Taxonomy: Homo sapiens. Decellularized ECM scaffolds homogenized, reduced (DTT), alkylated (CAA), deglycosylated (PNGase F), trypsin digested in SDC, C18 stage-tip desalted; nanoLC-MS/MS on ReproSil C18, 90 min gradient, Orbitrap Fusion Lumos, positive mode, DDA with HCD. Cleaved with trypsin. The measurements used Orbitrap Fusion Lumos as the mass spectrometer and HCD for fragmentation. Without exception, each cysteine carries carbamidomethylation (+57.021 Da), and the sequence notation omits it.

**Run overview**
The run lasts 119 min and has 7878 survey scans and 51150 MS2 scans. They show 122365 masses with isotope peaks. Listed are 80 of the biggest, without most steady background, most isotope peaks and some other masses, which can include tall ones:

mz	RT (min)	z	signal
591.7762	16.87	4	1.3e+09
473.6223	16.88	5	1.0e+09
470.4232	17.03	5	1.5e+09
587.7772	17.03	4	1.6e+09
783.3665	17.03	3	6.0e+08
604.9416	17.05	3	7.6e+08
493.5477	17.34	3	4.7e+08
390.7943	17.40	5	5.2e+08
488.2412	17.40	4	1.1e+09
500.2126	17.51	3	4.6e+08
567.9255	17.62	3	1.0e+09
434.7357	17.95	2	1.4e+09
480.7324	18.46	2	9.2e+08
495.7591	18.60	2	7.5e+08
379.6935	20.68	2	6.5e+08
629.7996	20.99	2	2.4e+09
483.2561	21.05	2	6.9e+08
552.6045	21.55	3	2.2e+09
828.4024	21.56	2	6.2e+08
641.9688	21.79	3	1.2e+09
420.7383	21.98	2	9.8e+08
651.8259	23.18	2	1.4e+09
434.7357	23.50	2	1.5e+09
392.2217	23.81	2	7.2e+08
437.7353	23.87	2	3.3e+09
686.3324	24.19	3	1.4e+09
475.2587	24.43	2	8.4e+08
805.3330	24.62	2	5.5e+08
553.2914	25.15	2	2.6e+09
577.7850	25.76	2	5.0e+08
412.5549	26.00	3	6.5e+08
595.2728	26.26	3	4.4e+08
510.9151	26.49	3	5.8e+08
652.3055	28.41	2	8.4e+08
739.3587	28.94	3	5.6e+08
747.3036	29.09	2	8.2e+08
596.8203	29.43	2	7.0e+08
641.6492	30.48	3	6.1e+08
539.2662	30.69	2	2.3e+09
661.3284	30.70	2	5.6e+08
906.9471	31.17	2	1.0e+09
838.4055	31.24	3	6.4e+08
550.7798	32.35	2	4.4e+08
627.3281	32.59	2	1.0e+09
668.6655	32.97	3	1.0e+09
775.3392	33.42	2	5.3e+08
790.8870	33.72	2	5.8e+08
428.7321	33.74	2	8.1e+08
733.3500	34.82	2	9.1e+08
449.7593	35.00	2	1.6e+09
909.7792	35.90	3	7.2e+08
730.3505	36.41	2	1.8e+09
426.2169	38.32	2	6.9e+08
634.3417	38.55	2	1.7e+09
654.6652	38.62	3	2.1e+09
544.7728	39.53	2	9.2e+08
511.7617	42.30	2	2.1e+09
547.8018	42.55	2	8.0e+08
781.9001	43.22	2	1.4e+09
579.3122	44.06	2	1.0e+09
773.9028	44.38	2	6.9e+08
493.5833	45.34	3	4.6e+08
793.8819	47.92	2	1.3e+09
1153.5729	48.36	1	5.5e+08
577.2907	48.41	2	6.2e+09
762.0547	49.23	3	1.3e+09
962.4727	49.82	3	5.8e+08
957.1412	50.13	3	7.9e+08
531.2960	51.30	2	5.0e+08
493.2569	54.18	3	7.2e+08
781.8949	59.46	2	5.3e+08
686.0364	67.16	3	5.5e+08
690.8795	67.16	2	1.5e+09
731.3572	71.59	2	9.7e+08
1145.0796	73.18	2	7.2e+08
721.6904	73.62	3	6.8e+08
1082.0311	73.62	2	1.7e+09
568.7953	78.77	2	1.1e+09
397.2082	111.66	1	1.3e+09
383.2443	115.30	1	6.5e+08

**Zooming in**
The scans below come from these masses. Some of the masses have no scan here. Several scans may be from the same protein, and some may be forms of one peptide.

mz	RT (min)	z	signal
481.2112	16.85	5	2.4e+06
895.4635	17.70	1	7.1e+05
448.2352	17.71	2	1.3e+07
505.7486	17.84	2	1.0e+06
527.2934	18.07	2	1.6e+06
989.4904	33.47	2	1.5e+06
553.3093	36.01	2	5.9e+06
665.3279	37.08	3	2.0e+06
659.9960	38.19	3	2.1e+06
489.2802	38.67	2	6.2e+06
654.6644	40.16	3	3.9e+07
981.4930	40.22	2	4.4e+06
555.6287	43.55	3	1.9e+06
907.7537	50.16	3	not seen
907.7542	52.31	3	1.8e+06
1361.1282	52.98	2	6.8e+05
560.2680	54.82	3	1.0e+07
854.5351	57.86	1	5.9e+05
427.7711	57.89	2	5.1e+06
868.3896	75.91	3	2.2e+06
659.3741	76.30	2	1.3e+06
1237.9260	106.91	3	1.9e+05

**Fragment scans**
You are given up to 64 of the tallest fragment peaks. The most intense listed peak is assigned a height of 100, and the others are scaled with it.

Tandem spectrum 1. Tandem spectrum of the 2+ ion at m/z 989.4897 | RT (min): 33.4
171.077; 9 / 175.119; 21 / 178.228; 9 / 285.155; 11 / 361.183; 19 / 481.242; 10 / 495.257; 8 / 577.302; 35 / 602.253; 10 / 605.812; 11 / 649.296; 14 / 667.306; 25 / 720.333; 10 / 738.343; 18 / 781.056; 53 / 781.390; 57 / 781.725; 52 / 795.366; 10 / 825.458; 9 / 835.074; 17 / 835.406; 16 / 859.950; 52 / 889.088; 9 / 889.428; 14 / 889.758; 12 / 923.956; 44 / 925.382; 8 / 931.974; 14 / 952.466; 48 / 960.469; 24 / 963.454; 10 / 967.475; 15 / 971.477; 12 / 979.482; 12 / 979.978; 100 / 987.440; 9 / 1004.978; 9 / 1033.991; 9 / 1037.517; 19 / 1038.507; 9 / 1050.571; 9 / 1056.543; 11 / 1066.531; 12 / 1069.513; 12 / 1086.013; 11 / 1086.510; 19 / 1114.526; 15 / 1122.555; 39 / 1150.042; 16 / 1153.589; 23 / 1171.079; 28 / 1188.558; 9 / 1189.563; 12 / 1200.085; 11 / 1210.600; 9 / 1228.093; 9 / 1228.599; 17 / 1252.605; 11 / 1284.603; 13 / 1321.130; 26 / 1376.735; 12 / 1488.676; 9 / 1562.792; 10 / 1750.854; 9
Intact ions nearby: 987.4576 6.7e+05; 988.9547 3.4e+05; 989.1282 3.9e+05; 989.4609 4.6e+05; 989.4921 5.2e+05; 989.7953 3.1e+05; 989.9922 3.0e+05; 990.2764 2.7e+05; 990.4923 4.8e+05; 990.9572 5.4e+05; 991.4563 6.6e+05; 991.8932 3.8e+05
Assignment: SGDRGETGPAGPAGP(ox)VGPVGAR
Confidence: doubtful, 20%
Alternative assignments: SGDRGETGPAGPAGPVGP(ox)VGAR [doubtful, 20%]
Same sequence; the site is what is uncertain.
Peak assignments under the best match:
859.950  y_19++
175.119  y_1
1376.735  y_16
602.253  b_6
1562.792  y_18
825.458  y_9
1050.571  y_12

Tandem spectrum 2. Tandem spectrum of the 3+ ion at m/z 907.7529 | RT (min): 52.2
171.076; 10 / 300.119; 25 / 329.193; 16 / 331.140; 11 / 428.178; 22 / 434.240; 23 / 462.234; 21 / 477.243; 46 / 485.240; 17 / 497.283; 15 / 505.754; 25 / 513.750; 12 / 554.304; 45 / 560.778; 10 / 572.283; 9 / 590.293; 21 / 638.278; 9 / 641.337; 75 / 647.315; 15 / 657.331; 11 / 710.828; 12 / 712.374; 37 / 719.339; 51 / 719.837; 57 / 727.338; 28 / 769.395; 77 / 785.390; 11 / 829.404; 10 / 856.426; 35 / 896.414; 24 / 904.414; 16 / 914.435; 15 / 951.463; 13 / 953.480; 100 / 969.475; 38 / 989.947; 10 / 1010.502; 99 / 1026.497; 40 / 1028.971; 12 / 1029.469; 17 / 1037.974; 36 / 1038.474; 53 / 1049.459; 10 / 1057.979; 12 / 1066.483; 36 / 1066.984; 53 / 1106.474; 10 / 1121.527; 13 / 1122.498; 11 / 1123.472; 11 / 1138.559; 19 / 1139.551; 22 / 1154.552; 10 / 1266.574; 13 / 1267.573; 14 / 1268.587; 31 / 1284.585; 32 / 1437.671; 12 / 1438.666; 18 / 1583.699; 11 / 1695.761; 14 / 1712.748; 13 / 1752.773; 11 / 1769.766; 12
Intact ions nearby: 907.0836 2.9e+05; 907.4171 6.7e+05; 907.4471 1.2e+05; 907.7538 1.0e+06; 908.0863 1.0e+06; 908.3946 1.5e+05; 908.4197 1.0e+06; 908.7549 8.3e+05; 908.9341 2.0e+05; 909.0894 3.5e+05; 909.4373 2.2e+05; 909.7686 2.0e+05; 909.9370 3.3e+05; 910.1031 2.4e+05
Assignment: GFSGLQGPP(ox)GP(ox)P(ox)GSP(ox)GEQGPSGASGPAGPR
Confidence: leaning, 70%
Alternative assignments: n/a
Peak assignments:
953.480  y_11
1010.502  y_12
769.395  y_9
641.337  y_7
719.837  y_16++ iso1
1038.474  y_23++ iso1
1066.984  y_24++ iso1
719.339  y_16++
477.243  y_11++
554.304  y_6
712.374  y_8
1066.483  y_24++
1037.974  y_23++
856.426  y_10
1284.585  b_14
727.338  b_8-NH3
300.119  internal P(ox)GE
505.754  y_12++
434.240  a_5
428.178  internal P(ox)GEQ
462.234  b_5
590.293  b_6
1138.559  y_13
1438.666  y_16 iso1
1029.469  y_23-NH3++
904.414  y_20++
329.193  y_3
497.283  y_5
647.315  b_7
914.435  b_10
1267.573  b_14-H2O iso1
1121.527  y_13-NH3
1266.574  b_14-H2O
1028.971  y_23-H2O++
710.828  y_16-NH3++
1057.979  y_24-NH3++
1437.671  y_16
1583.699  b_17
331.140  b_4-H2O
171.076  internal P(ox)G
560.778  y_13-H2O++
572.283  b_6-H2O

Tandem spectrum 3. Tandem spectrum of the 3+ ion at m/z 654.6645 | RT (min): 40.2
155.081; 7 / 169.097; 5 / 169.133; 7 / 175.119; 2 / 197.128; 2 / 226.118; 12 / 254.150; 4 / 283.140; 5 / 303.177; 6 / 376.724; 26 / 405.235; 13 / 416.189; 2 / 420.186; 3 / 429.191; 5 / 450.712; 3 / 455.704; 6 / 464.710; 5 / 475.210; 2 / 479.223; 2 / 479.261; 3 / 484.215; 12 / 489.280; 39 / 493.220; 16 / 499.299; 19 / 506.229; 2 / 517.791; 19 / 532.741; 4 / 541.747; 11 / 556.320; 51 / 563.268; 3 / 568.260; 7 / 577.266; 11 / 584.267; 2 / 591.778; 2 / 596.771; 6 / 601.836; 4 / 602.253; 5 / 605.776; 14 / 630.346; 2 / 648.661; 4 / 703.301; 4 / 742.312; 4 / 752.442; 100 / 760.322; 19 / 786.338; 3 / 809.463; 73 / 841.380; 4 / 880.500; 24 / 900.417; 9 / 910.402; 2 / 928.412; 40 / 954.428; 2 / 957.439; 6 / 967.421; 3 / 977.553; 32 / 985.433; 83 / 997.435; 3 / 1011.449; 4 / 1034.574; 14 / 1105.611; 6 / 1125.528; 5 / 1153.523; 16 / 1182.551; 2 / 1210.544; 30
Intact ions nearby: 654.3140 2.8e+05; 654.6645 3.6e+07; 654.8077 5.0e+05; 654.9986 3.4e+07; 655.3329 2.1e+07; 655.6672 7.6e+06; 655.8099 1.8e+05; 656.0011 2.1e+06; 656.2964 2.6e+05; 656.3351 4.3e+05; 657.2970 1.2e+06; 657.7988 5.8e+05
Assignment: SGDRGETGPAGPAGPVGPVGAR
Confidence: confident, 99%
Alternative assignments: n/a
Peak assignments:
752.442  y_8
985.433  b_11
809.463  y_9
556.320  y_6
928.412  b_10
489.280  y_11++
977.553  y_11
1210.544  b_14
376.724  y_8++
880.500  y_10
517.791  y_12++
760.322  b_8
499.299  y_5
493.220  b_11++
1153.523  b_13
1034.574  y_12
605.776  b_14++
405.235  y_9++
226.118  internal GPA
484.215  b_11-H2O++
577.266  b_13++
541.747  b_12++
900.417  a_10
568.260  b_13-H2O++
155.081  internal GP
169.133  internal PV-CO
596.771  b_14-H2O++
1105.611  y_13
957.439  a_11
455.704  b_10-H2O++
303.177  y_3
429.191  b_9++
464.710  b_10++
283.140  internal GPAG
169.097  internal PA
1125.528  a_13
602.253  b_6
601.836  y_14++
703.301  b_7
742.312  b_8-H2O
648.661  parent-H2O+++
254.150  internal GPV
532.741  b_12-H2O++
479.261  internal PAGPVG
420.186  b_9-H2O++
967.421  b_11-H2O
1182.551  a_14
175.119  y_1
910.402  b_10-H2O
197.128  internal PV
630.346  y_15++
416.189  b_4

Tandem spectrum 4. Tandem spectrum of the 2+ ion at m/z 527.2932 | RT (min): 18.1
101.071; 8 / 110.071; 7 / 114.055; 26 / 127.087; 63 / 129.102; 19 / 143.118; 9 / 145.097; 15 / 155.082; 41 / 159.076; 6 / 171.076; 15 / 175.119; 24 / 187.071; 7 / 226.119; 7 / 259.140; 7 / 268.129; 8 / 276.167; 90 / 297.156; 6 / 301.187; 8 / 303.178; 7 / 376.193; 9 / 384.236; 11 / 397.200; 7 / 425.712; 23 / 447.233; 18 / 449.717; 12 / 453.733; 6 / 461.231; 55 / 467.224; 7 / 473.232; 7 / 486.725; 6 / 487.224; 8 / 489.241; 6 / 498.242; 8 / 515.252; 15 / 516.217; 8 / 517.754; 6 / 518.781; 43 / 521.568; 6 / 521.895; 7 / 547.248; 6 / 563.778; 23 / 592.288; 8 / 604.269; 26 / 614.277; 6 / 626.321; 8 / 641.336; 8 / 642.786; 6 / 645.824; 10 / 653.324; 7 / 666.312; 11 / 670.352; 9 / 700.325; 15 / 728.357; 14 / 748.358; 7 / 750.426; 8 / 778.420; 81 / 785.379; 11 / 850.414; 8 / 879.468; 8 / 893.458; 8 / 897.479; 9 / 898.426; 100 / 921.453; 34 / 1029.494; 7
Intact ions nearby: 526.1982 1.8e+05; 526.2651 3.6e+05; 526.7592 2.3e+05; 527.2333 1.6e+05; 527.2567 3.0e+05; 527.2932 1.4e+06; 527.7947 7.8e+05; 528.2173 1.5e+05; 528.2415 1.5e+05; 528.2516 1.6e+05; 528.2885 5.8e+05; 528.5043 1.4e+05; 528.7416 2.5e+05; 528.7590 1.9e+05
Assignment: RVQPPAQ(deam)TR
Confidence: fairly confident, 95%
Alternative assignments: n/a
Peak assignments:
276.167  y_2
778.420  b_7
518.781  parent-NH3++
175.119  y_1
384.236  b_3
897.479  y_8
670.352  y_6
879.468  b_8
101.071  Imm-Q
750.426  a_7
653.324  y_6-NH3
259.140  y_2-NH3

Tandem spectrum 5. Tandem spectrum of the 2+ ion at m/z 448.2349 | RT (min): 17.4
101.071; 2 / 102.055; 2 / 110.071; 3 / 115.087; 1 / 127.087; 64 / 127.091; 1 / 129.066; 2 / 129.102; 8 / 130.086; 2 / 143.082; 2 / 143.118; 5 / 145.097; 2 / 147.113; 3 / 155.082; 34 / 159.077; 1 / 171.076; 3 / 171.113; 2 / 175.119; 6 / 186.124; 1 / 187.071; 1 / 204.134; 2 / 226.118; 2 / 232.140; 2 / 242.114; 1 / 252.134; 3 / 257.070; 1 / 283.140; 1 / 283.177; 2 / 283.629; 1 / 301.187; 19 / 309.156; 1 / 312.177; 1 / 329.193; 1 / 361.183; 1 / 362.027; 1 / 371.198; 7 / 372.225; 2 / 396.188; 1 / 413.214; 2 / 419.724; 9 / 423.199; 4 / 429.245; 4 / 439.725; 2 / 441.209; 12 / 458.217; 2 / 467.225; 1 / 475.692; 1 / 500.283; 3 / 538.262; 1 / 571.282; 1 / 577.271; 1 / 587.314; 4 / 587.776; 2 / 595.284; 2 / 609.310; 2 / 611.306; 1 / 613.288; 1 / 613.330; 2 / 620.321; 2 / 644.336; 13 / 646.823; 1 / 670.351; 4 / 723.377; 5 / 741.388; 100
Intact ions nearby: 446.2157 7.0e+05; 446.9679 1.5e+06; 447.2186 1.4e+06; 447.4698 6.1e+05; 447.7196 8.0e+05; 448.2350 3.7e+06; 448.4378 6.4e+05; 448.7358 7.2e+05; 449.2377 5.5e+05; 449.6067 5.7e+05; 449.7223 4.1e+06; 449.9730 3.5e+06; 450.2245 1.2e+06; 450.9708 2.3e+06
Assignment: GPPGSAGAPGK
Confidence: confident, 99%
Alternative assignments: n/a
Peak assignments:
741.388  y_9
127.087  a_2
155.082  b_2
301.187  y_3
644.336  y_8
441.209  internal PGSAGA
419.724  y_10++
129.102  y_1-H2O
371.198  y_9++
723.377  y_9-H2O
429.245  y_5
587.314  y_7
147.113  y_1
252.134  b_3
500.283  y_6
204.134  y_2
595.284  b_8
372.225  y_4
226.118  internal GAP
283.177  y_3-H2O
130.086  y_1-NH3
129.066  internal AG
101.071  internal AG-CO
439.725  parent-NH3++
577.271  b_8-H2O
242.114  internal PGS
283.140  internal GAPG
309.156  b_4
467.225  b_6
186.124  y_2-H2O
159.077  internal SA
396.188  b_5

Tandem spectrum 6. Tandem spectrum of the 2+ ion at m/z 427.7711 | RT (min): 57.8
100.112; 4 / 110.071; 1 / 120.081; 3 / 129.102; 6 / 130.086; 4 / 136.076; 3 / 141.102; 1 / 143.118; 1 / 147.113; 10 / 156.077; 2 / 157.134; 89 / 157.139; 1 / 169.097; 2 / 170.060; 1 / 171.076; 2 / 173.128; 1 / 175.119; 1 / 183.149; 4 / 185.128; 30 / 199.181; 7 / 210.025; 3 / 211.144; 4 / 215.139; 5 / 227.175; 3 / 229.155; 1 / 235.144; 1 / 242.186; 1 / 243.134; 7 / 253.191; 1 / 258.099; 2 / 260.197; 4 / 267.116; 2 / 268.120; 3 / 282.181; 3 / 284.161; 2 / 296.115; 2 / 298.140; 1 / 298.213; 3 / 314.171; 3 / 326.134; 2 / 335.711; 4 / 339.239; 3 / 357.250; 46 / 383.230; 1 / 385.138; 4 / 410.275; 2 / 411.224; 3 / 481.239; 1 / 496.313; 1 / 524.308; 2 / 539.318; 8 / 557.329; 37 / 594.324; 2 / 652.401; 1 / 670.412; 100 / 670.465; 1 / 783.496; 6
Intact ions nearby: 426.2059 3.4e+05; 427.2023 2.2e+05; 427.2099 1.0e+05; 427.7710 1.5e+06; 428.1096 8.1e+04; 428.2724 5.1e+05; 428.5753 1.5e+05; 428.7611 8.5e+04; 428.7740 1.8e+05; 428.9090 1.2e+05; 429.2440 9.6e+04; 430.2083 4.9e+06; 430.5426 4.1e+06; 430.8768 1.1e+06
Assignment: ALLEAPLK
Confidence: confident, 99%
Alternative assignments: n/a
Peak assignments:
670.412  y_6
157.134  a_2
357.250  y_3
557.329  y_5
185.128  b_2
147.113  y_1
539.318  y_5-H2O
199.181  internal LL-CO
243.134  internal LE
129.102  y_1-H2O
783.496  y_7
215.139  internal LE-CO
335.711  y_6++
260.197  y_2
211.144  internal PL
183.149  internal PL-CO
130.086  y_1-NH3
282.181  internal APL
339.239  y_3-H2O
411.224  internal LEAP
314.171  internal LEA
298.213  b_3
227.175  internal LL
410.275  y_4-H2O
169.097  internal AP
298.140  internal EAP
652.401  y_6-H2O
141.102  internal AP-CO
242.186  y_2-H2O

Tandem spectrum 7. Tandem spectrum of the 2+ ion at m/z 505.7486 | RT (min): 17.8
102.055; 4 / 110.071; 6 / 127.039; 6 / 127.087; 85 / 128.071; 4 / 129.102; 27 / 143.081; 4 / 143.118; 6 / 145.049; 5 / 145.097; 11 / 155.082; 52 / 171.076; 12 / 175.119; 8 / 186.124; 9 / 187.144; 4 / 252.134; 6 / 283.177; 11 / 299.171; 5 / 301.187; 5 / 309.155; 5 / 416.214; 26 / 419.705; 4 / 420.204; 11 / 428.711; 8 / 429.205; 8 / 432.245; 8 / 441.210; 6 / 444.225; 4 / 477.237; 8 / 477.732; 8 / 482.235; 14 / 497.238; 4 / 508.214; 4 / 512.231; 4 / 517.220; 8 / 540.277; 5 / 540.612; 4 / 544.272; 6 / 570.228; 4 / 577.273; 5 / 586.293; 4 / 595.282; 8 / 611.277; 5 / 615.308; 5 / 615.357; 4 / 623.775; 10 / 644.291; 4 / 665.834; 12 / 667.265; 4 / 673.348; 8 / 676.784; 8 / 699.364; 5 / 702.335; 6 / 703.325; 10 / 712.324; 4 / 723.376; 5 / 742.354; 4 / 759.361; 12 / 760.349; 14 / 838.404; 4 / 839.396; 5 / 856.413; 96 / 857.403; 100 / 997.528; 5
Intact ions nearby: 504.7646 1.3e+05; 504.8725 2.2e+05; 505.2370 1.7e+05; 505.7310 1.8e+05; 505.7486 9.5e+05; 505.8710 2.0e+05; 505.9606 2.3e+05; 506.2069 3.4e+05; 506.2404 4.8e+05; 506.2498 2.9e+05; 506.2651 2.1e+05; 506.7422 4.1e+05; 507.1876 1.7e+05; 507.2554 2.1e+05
Compared with scan 5, the neutral mass is about 115.03 Da heavier. The peaks in common include that scan's b_2, b_3, b_4 and b_8. Moved by the same mass: scan 5's y_3 to 416.214 (y_4 here), y_5 to 544.272 (y_6 here), y_6 to 615.308 (y_7 here), y_7 to 702.335 (y_8 here), y_8 to 759.361 (y_9 here).
Assignment: GPPGSAGAPGKD
Confidence: confident, 99%
Alternative assignments: n/a
Peak assignments:
856.413  y_10
127.087  a_2
155.082  b_2
416.214  y_4
759.361  y_9
283.177  internal PGK
186.124  internal GK
477.237  y_11++
428.711  y_10++
595.282  b_8
441.210  internal PGSAGA
252.134  b_3
544.272  y_6
702.335  y_8
615.308  y_7
577.273  b_8-H2O
309.155  b_4
497.238  parent-NH3++
838.404  y_10-H2O
419.705  y_10-H2O++

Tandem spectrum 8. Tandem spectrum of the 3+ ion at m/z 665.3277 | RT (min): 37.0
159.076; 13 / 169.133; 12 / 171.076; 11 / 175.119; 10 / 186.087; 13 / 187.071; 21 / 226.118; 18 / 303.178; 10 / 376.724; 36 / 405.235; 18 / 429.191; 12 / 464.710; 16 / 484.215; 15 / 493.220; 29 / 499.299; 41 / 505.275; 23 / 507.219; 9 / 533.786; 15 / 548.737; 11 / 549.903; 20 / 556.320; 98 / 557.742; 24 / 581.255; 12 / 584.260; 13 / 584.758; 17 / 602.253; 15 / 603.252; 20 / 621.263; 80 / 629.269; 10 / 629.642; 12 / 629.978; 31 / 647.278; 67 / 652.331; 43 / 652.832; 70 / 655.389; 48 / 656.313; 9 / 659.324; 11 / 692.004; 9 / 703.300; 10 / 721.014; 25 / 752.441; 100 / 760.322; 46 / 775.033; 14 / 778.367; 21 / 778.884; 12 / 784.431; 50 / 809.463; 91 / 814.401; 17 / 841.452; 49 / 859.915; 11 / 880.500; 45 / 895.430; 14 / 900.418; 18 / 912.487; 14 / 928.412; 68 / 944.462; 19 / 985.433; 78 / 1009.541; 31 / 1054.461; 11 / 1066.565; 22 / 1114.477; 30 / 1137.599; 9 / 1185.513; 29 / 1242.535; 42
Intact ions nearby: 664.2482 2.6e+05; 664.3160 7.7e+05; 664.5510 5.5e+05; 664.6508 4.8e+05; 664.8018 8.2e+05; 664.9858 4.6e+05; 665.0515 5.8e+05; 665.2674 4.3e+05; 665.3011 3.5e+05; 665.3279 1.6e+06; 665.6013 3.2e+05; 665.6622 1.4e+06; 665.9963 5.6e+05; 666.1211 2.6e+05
Assignment: unassigned

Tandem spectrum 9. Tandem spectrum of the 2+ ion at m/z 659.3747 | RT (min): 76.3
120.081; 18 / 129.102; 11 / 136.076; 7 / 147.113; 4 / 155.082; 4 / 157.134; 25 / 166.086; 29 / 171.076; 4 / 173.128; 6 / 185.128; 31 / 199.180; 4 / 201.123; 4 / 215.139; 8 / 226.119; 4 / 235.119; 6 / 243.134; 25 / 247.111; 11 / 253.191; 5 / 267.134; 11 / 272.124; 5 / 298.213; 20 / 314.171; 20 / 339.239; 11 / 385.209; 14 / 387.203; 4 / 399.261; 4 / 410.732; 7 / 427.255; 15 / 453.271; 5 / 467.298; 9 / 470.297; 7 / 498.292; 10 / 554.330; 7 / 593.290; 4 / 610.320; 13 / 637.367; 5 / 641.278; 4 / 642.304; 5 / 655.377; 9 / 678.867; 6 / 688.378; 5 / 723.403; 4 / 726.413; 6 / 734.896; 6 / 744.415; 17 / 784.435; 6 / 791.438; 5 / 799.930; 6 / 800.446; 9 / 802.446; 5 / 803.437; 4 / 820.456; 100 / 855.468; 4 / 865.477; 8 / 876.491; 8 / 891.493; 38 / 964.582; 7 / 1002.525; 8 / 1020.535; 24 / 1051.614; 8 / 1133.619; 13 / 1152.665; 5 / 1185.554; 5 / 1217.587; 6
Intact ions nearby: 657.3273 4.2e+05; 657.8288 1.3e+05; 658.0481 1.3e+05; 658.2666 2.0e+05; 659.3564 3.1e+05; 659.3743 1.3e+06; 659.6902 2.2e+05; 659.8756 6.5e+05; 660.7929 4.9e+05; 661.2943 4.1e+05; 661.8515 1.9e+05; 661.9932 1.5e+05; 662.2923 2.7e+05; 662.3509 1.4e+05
Compared with scan 6, the neutral mass is about 463.21 Da heavier. Recurring here: scan 6's b_2 and b_3. Moved by the same mass: that scan's y_1 to 610.320 (y_5 here), y_2 to 723.403 (y_6 here), y_3 to 820.456 (y_7 here), y_5 to 1020.535 (y_9 here), y_6 to 1133.619 (y_10 here).
Assignment: ALLEAPLKQSTF
Confidence: confident, 99%
Alternative assignments: n/a
Peak assignments:
820.456  y_7
891.493  y_8
185.128  b_2
166.086  y_1
157.134  a_2
243.134  internal LE
1020.535  y_9
314.171  internal LEA
298.213  b_3
120.081  Imm-F
427.255  b_4
1133.619  y_10
610.320  y_5
339.239  internal PLK
267.134  y_2
498.292  b_5
467.298  internal PLKQ
655.377  internal PLKQST
1051.614  b_10
215.139  internal LE-CO
1002.525  y_9-H2O
470.297  a_5
554.330  internal PLKQS
410.732  y_7++
964.582  b_9
802.446  y_7-H2O
1152.665  b_11
593.290  y_5-NH3
803.437  y_7-NH3
723.403  y_6
399.261  a_4

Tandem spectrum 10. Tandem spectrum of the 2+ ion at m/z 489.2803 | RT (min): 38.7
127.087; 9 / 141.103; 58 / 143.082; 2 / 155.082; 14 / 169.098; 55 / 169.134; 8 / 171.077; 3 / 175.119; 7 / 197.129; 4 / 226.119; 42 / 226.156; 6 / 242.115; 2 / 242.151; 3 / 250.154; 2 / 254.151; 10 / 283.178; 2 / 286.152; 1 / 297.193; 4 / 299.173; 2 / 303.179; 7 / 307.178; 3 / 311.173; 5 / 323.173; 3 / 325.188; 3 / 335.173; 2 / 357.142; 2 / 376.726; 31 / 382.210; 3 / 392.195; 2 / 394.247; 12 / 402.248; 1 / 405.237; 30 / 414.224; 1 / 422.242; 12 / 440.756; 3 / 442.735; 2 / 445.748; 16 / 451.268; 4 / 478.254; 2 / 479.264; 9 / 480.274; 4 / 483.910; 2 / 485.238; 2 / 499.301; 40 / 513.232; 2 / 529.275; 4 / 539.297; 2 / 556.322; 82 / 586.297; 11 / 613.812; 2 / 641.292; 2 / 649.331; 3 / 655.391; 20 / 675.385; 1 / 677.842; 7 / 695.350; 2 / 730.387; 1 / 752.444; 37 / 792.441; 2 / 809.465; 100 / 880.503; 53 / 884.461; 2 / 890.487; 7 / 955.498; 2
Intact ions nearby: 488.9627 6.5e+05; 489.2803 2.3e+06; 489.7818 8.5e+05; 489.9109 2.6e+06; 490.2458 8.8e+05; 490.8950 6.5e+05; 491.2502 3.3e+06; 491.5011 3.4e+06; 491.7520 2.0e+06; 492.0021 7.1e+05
Relative to scan 3, this peptide measures about 984.43 Da lighter. Recurring here: scan 3's y_3, y_5, y_6, y_8, y_8++, y_9, y_9++ and y_10. Shifted by that mass: that scan's b_13 to 169.098 (b_2 here), b_14 to 226.119 (b_3 here).
Assignment: PAGPVGPVGAR
Confidence: confident, 99%
Alternative assignments: n/a
Peak assignments:
809.465  y_9
556.322  y_6
141.103  a_2
169.098  b_2
880.503  y_10
226.119  b_3
499.301  y_5
752.444  y_8
376.726  y_8++
405.237  y_9++
655.391  y_7
155.082  internal GP
422.242  b_5
394.247  a_5
254.151  internal GPV
127.087  internal GP-CO
479.264  b_6
169.134  internal PV-CO
303.179  y_3
175.119  y_1
311.173  internal GPVG
480.274  parent-H2O++
197.129  internal PV
451.268  a_6
323.173  b_4
440.756  y_10++
325.188  internal AGPV
539.297  y_6-NH3
792.441  y_9-NH3
250.154  y_5++
286.152  y_3-NH3
402.248  y_4
675.385  b_8

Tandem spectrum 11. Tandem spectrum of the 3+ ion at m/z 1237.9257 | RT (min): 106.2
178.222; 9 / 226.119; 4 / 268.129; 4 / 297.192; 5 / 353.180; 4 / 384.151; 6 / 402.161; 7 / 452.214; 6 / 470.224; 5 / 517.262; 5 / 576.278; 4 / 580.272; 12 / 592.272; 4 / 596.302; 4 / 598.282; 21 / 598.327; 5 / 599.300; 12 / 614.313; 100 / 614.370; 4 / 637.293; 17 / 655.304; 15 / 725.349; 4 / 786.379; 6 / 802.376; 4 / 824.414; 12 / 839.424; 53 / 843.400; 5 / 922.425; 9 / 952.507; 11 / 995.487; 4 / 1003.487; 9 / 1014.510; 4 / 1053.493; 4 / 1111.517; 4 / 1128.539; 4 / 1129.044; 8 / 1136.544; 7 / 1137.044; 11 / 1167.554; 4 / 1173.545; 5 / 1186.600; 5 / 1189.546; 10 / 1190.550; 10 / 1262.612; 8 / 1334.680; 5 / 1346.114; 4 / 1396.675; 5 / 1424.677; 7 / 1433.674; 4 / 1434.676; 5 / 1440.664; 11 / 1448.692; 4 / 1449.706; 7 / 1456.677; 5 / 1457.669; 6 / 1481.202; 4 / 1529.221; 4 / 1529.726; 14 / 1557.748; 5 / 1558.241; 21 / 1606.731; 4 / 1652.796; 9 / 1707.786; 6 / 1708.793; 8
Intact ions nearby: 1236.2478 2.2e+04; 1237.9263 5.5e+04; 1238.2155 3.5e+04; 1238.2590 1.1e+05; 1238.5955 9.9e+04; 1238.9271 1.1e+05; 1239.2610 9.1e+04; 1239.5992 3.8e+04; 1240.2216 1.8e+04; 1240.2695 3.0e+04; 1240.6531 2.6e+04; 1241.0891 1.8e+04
Assignment: TGDAGPVGPP(ox)GP(ox)PGPPGP(ox)PGPPSAGFDFSFLPQPP(ox)QEK
Confidence: doubtful, 10%
Alternative assignments: TGDAGPVGP(ox)PGPP(ox)GPPGP(ox)PGPPSAGFDFSFLPQPP(ox)QEK [doubtful, 10%]; TGDAGPVGP(ox)PGP(ox)PGPPGPP(ox)GPPSAGFDFSFLPQPP(ox)QEK [doubtful, 10%]
Same sequence; the site is what is uncertain.
Peak assignments under the best match:
614.313  y_5
839.424  y_7
598.282  b_7
637.293  b_8-H2O
655.304  b_8
1529.726  y_30++ iso1
580.272  b_7-H2O
952.507  y_8
1137.044  y_21++ iso1
1440.664  b_17
1190.550  b_14 iso1
1189.546  b_14
922.425  b_11
1652.796  y_14
1708.793  b_20 iso1
402.161  b_5
1136.544  y_21++
384.151  b_5-H2O
1707.786  b_20
1186.600  y_10
517.262  y_4
1557.748  y_31++
596.302  y_5-H2O
1529.221  y_30++
226.119  internal PQ
1448.692  y_12
725.349  y_6-NH3
268.129  internal GPP(ox)
353.180  internal PPSA

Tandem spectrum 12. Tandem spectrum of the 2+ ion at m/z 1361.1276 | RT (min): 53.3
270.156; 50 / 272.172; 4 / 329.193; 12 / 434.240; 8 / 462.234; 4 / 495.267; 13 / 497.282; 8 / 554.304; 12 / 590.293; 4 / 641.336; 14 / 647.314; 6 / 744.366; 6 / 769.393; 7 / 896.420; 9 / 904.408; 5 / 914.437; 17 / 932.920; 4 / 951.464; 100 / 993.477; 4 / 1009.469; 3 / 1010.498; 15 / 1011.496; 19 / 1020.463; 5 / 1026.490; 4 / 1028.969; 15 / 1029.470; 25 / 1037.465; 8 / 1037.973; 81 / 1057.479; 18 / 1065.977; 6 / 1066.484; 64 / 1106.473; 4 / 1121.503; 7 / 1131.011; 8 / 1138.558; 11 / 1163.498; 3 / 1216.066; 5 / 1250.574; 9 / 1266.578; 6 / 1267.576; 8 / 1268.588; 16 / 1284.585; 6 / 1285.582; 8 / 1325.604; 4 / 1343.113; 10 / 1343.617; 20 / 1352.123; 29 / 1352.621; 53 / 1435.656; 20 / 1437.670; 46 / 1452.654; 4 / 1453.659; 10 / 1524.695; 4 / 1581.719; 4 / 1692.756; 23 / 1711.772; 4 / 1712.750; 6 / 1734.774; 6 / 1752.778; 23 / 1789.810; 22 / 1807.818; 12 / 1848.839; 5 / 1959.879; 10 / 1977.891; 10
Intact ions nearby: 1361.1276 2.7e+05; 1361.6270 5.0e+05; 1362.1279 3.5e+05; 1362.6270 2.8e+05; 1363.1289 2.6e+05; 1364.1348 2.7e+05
Assignment: GFSGLQGPP(ox)GP(ox)P(ox)GSP(ox)GEQGPSGASGPAGPR
Confidence: leaning, 75%
Alternative assignments: n/a
Peak assignments:
1037.973  y_23++
1066.484  y_24++
1352.621  parent-NH3++
1437.670  y_16
1352.123  parent-H2O++
1029.470  y_23-NH3++
1789.810  y_20-H2O
1011.496  y_12 iso1
1057.479  y_24-H2O++
914.437  b_10
1028.969  y_23-H2O++
1010.498  y_12
641.336  y_7
554.304  y_6
329.193  y_3
1807.818  y_20
1138.558  y_13
1959.879  y_22-H2O
1977.891  y_22
1250.574  y_14-NH3
896.420  b_10-H2O
1267.576  b_14-H2O iso1
497.282  y_5
434.240  a_5
1285.582  b_14 iso1
1121.503  y_25-H2O++
769.393  y_9
1266.578  b_14-H2O
1284.585  b_14
744.366  b_8
647.314  b_7
904.408  y_20++
993.477  y_12-NH3
272.172  y_2
1581.719  y_18
462.234  b_5
590.293  b_6
932.920  y_21++
1524.695  y_17
1009.469  b_11-H2O

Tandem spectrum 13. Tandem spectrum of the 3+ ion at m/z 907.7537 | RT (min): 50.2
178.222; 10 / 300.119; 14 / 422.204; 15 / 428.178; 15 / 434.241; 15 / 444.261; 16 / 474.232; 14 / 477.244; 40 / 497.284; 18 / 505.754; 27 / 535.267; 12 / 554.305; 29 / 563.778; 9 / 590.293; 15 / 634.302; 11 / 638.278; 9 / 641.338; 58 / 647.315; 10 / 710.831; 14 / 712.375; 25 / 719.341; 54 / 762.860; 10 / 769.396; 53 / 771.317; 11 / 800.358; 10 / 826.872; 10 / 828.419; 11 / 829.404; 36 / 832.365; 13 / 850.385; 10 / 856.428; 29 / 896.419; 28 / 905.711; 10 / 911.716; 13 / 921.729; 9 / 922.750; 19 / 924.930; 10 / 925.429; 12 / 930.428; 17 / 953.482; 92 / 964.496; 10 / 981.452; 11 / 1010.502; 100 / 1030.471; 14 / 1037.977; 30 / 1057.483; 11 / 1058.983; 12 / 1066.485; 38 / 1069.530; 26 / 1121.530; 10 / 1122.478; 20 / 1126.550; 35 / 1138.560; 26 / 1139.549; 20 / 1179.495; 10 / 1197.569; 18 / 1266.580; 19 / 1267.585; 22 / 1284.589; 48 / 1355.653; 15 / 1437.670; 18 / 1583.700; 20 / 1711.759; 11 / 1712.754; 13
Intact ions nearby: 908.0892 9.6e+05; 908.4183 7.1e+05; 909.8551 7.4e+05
Assignment: GFSGLQGP(ox)P(ox)GPP(ox)GSP(ox)GEQGPSGASGPAGPR
Confidence: leaning, 70%
Alternative assignments: n/a
Peak assignments:
1010.502  y_12
953.482  y_11
641.338  y_7
719.341  y_16++
769.396  y_9
1284.589  b_14
477.244  y_11++
1066.485  y_24++
1037.977  y_23++
554.305  y_6
856.428  y_10
896.419  y_20++
505.754  y_12++
1138.560  y_13
712.375  y_8
1267.585  b_14-H2O iso1
1583.700  b_17
1266.580  b_14-H2O
497.284  y_5
1437.670  y_16
930.428  b_10
428.178  internal P(ox)GEQ
590.293  b_6
710.831  y_16-NH3++
300.119  internal P(ox)GE
1712.754  b_18 iso1
925.429  y_21++ iso1
1057.483  y_24-H2O++
981.452  y_22++
1711.759  b_18
634.302  y_14++
1121.530  y_13-NH3
924.930  y_21++
647.315  b_7
762.860  y_17++

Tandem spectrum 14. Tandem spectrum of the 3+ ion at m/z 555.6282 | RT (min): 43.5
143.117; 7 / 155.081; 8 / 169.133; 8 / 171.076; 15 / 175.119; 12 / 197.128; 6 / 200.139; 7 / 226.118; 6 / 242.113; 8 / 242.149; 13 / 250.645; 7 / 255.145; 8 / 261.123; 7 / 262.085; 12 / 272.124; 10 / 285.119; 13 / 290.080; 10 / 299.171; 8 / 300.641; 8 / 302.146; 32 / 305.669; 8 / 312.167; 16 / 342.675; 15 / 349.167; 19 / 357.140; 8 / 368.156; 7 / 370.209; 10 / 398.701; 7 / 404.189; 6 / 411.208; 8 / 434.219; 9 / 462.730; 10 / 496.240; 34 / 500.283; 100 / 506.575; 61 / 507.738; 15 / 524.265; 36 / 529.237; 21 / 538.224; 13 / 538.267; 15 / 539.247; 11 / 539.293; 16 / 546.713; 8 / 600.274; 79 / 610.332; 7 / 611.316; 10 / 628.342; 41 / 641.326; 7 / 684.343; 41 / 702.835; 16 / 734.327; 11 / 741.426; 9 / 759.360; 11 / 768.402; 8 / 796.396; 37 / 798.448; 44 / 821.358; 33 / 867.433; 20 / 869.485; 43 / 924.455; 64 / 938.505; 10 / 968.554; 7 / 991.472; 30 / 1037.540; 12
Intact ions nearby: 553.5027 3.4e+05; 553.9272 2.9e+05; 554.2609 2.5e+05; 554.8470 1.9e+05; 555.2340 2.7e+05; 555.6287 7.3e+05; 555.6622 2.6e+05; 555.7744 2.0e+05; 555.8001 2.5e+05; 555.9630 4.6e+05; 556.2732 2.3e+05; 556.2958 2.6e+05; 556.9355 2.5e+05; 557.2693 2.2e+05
Assignment: REQDAPVAGLQPVER
Confidence: confident, 99%
Alternative assignments: n/a
Peak assignments:
500.283  y_4
600.274  b_5
924.455  b_9
798.448  y_7
869.485  y_8
628.342  y_5
796.396  b_7
529.237  b_4
867.433  b_8
349.167  b_6++
242.149  internal LQ
1037.540  b_10
175.119  y_1
462.730  b_9++
370.209  internal AGLQ
611.316  y_5-NH3
741.426  y_6
434.219  b_8++
300.641  b_5++
169.133  internal PV-CO
768.402  a_7
299.171  internal GLQ
305.669  y_5-H2O++
968.554  y_9
398.701  b_7++
610.332  y_5-H2O
250.645  y_4++
226.118  internal QP
197.128  internal PV

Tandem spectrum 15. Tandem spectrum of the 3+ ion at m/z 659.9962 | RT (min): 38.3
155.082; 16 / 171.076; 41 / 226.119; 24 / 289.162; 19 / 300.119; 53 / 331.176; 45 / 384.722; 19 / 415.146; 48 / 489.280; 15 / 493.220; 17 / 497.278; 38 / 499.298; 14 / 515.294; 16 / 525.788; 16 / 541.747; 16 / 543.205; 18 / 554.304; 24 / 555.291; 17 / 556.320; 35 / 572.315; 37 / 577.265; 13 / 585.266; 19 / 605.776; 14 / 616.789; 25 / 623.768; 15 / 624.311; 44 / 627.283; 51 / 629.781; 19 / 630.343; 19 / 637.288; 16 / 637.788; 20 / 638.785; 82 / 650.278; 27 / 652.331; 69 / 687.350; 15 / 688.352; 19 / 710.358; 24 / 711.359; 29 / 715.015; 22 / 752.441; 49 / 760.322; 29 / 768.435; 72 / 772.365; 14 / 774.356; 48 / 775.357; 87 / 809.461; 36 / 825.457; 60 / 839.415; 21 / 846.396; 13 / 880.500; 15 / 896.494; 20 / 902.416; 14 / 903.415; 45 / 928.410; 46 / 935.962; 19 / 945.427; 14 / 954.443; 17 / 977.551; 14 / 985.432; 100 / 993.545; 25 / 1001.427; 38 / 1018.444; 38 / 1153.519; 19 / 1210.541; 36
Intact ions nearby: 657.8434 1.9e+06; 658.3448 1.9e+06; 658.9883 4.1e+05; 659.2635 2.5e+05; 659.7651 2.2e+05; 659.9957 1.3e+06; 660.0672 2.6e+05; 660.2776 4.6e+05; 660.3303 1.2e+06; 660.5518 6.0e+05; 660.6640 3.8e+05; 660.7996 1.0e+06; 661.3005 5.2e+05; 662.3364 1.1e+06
Assignment: SGDRGETGPAGPAGPVGP(ox)VGAR
Confidence: doubtful, 35%
Alternative assignments: n/a
Peak assignments:
985.432  b_11
768.435  y_8
825.457  y_9
928.410  b_10
497.278  y_11++
572.315  y_6
1210.541  b_14
760.322  b_8
993.545  y_11
226.119  internal GPA
896.494  y_10
384.722  y_8++
1153.519  b_13
555.291  y_6-NH3
493.220  b_11++
525.788  y_12++
515.294  y_5
541.747  b_12++
605.776  b_14++
577.265  b_13++

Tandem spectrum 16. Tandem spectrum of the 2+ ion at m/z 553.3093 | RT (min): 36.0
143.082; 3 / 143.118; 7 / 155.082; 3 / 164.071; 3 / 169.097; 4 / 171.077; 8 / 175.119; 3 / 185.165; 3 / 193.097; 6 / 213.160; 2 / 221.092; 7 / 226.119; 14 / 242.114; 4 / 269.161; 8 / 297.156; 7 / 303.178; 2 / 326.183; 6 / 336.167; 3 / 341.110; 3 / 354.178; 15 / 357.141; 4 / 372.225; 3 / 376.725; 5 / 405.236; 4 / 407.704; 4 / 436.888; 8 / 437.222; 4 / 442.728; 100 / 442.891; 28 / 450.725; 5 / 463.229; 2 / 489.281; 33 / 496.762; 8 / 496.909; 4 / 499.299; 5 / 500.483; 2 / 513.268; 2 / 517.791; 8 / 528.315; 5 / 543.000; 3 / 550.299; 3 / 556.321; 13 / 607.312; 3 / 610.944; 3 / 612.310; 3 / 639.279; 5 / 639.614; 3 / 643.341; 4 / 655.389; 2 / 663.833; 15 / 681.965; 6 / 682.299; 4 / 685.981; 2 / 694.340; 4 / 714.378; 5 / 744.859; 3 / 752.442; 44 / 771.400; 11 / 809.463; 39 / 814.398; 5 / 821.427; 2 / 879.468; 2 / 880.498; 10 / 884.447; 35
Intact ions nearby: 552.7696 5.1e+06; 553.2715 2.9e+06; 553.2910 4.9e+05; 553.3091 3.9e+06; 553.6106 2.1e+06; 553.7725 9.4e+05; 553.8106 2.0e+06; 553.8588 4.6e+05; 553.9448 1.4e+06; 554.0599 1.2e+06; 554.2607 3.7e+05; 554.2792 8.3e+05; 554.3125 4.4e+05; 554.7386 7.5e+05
Against scan 10, the neutral mass is about 128.06 Da heavier. The peaks in common include that scan's y_5, y_6, y_7, y_8, y_8++, y_9, y_9++ and y_10. Moved by the same mass: scan 10's b_2 to 297.156 (b_4 here), b_3 to 354.178 (b_5 here), b_5 to 550.299 (b_7 here).
Assignment: AGPAGPVGPVGAR
Confidence: confident, 99%
Alternative assignments: n/a
Peak assignments:
752.442  y_8
809.463  y_9
489.281  y_11++
354.178  b_5
226.119  b_3
556.321  y_6
880.498  y_10
517.791  y_12++
269.161  a_4
297.156  b_4
326.183  a_5
499.299  y_5
376.725  y_8++
405.236  y_9++
175.119  y_1
550.299  b_7
336.167  b_5-H2O
655.389  y_7
303.178  y_3

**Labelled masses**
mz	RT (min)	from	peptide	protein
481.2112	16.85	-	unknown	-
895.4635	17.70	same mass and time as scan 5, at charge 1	GPPGSAGAPGK	COL1A1
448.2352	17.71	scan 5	GPPGSAGAPGK	COL1A1
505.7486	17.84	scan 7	GPPGSAGAPGKD	COL1A1
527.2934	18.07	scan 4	RVQPPAQ(deam)TR	LTBP2
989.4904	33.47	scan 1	SGDRGETGPAGPAGP(ox)VGPVGAR (only a guess)	COL1A1, if the peptide is right
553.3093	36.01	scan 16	AGPAGPVGPVGAR	COL1A1
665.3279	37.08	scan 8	unknown	-
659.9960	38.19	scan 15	SGDRGETGPAGPAGPVGP(ox)VGAR (only a guess)	COL1A1, if the peptide is right
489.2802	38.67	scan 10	PAGPVGPVGAR	COL1A1
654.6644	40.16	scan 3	SGDRGETGPAGPAGPVGPVGAR	COL1A1
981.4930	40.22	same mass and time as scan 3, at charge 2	SGDRGETGPAGPAGPVGPVGAR	COL1A1
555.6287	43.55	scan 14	REQDAPVAGLQPVER	LTBP2
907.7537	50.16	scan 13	GFSGLQGP(ox)P(ox)GPP(ox)GSP(ox)GEQGPSGASGPAGPR (uncertain)	COL1A1, if the peptide is right
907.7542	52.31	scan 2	GFSGLQGPP(ox)GP(ox)P(ox)GSP(ox)GEQGPSGASGPAGPR (uncertain)	COL1A1, if the peptide is right
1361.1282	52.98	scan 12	GFSGLQGPP(ox)GP(ox)P(ox)GSP(ox)GEQGPSGASGPAGPR (uncertain)	COL1A1, if the peptide is right
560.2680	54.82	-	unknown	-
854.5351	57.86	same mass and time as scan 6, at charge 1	ALLEAPLK	LTBP2
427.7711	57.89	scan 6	ALLEAPLK	LTBP2
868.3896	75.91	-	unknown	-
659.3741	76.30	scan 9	ALLEAPLKQSTF	LTBP2
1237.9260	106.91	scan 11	TGDAGPVGPP(ox)GP(ox)PGPPGP(ox)PGPPSAGFDFSFLPQPP(ox)QEK (only a guess)	COL1A1, if the peptide is right

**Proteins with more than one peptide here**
- Scans 3, 5, 7, 10 and 16: 5 peptides of Collagen alpha-1(I) chain (COL1A1, P02452). These scans cover residues 1063-1084 and 1142-1153 of its 1464 residues. Scans 1, 2, 11, 12, 13 and 15 may belong here too.
- Scans 4, 6, 9 and 14: 4 peptides of Latent-transforming growth factor beta-binding protein 2 (LTBP2, Q14767). These scans cover residues 73-87, 114-122 and 447-458 of its 1821 residues.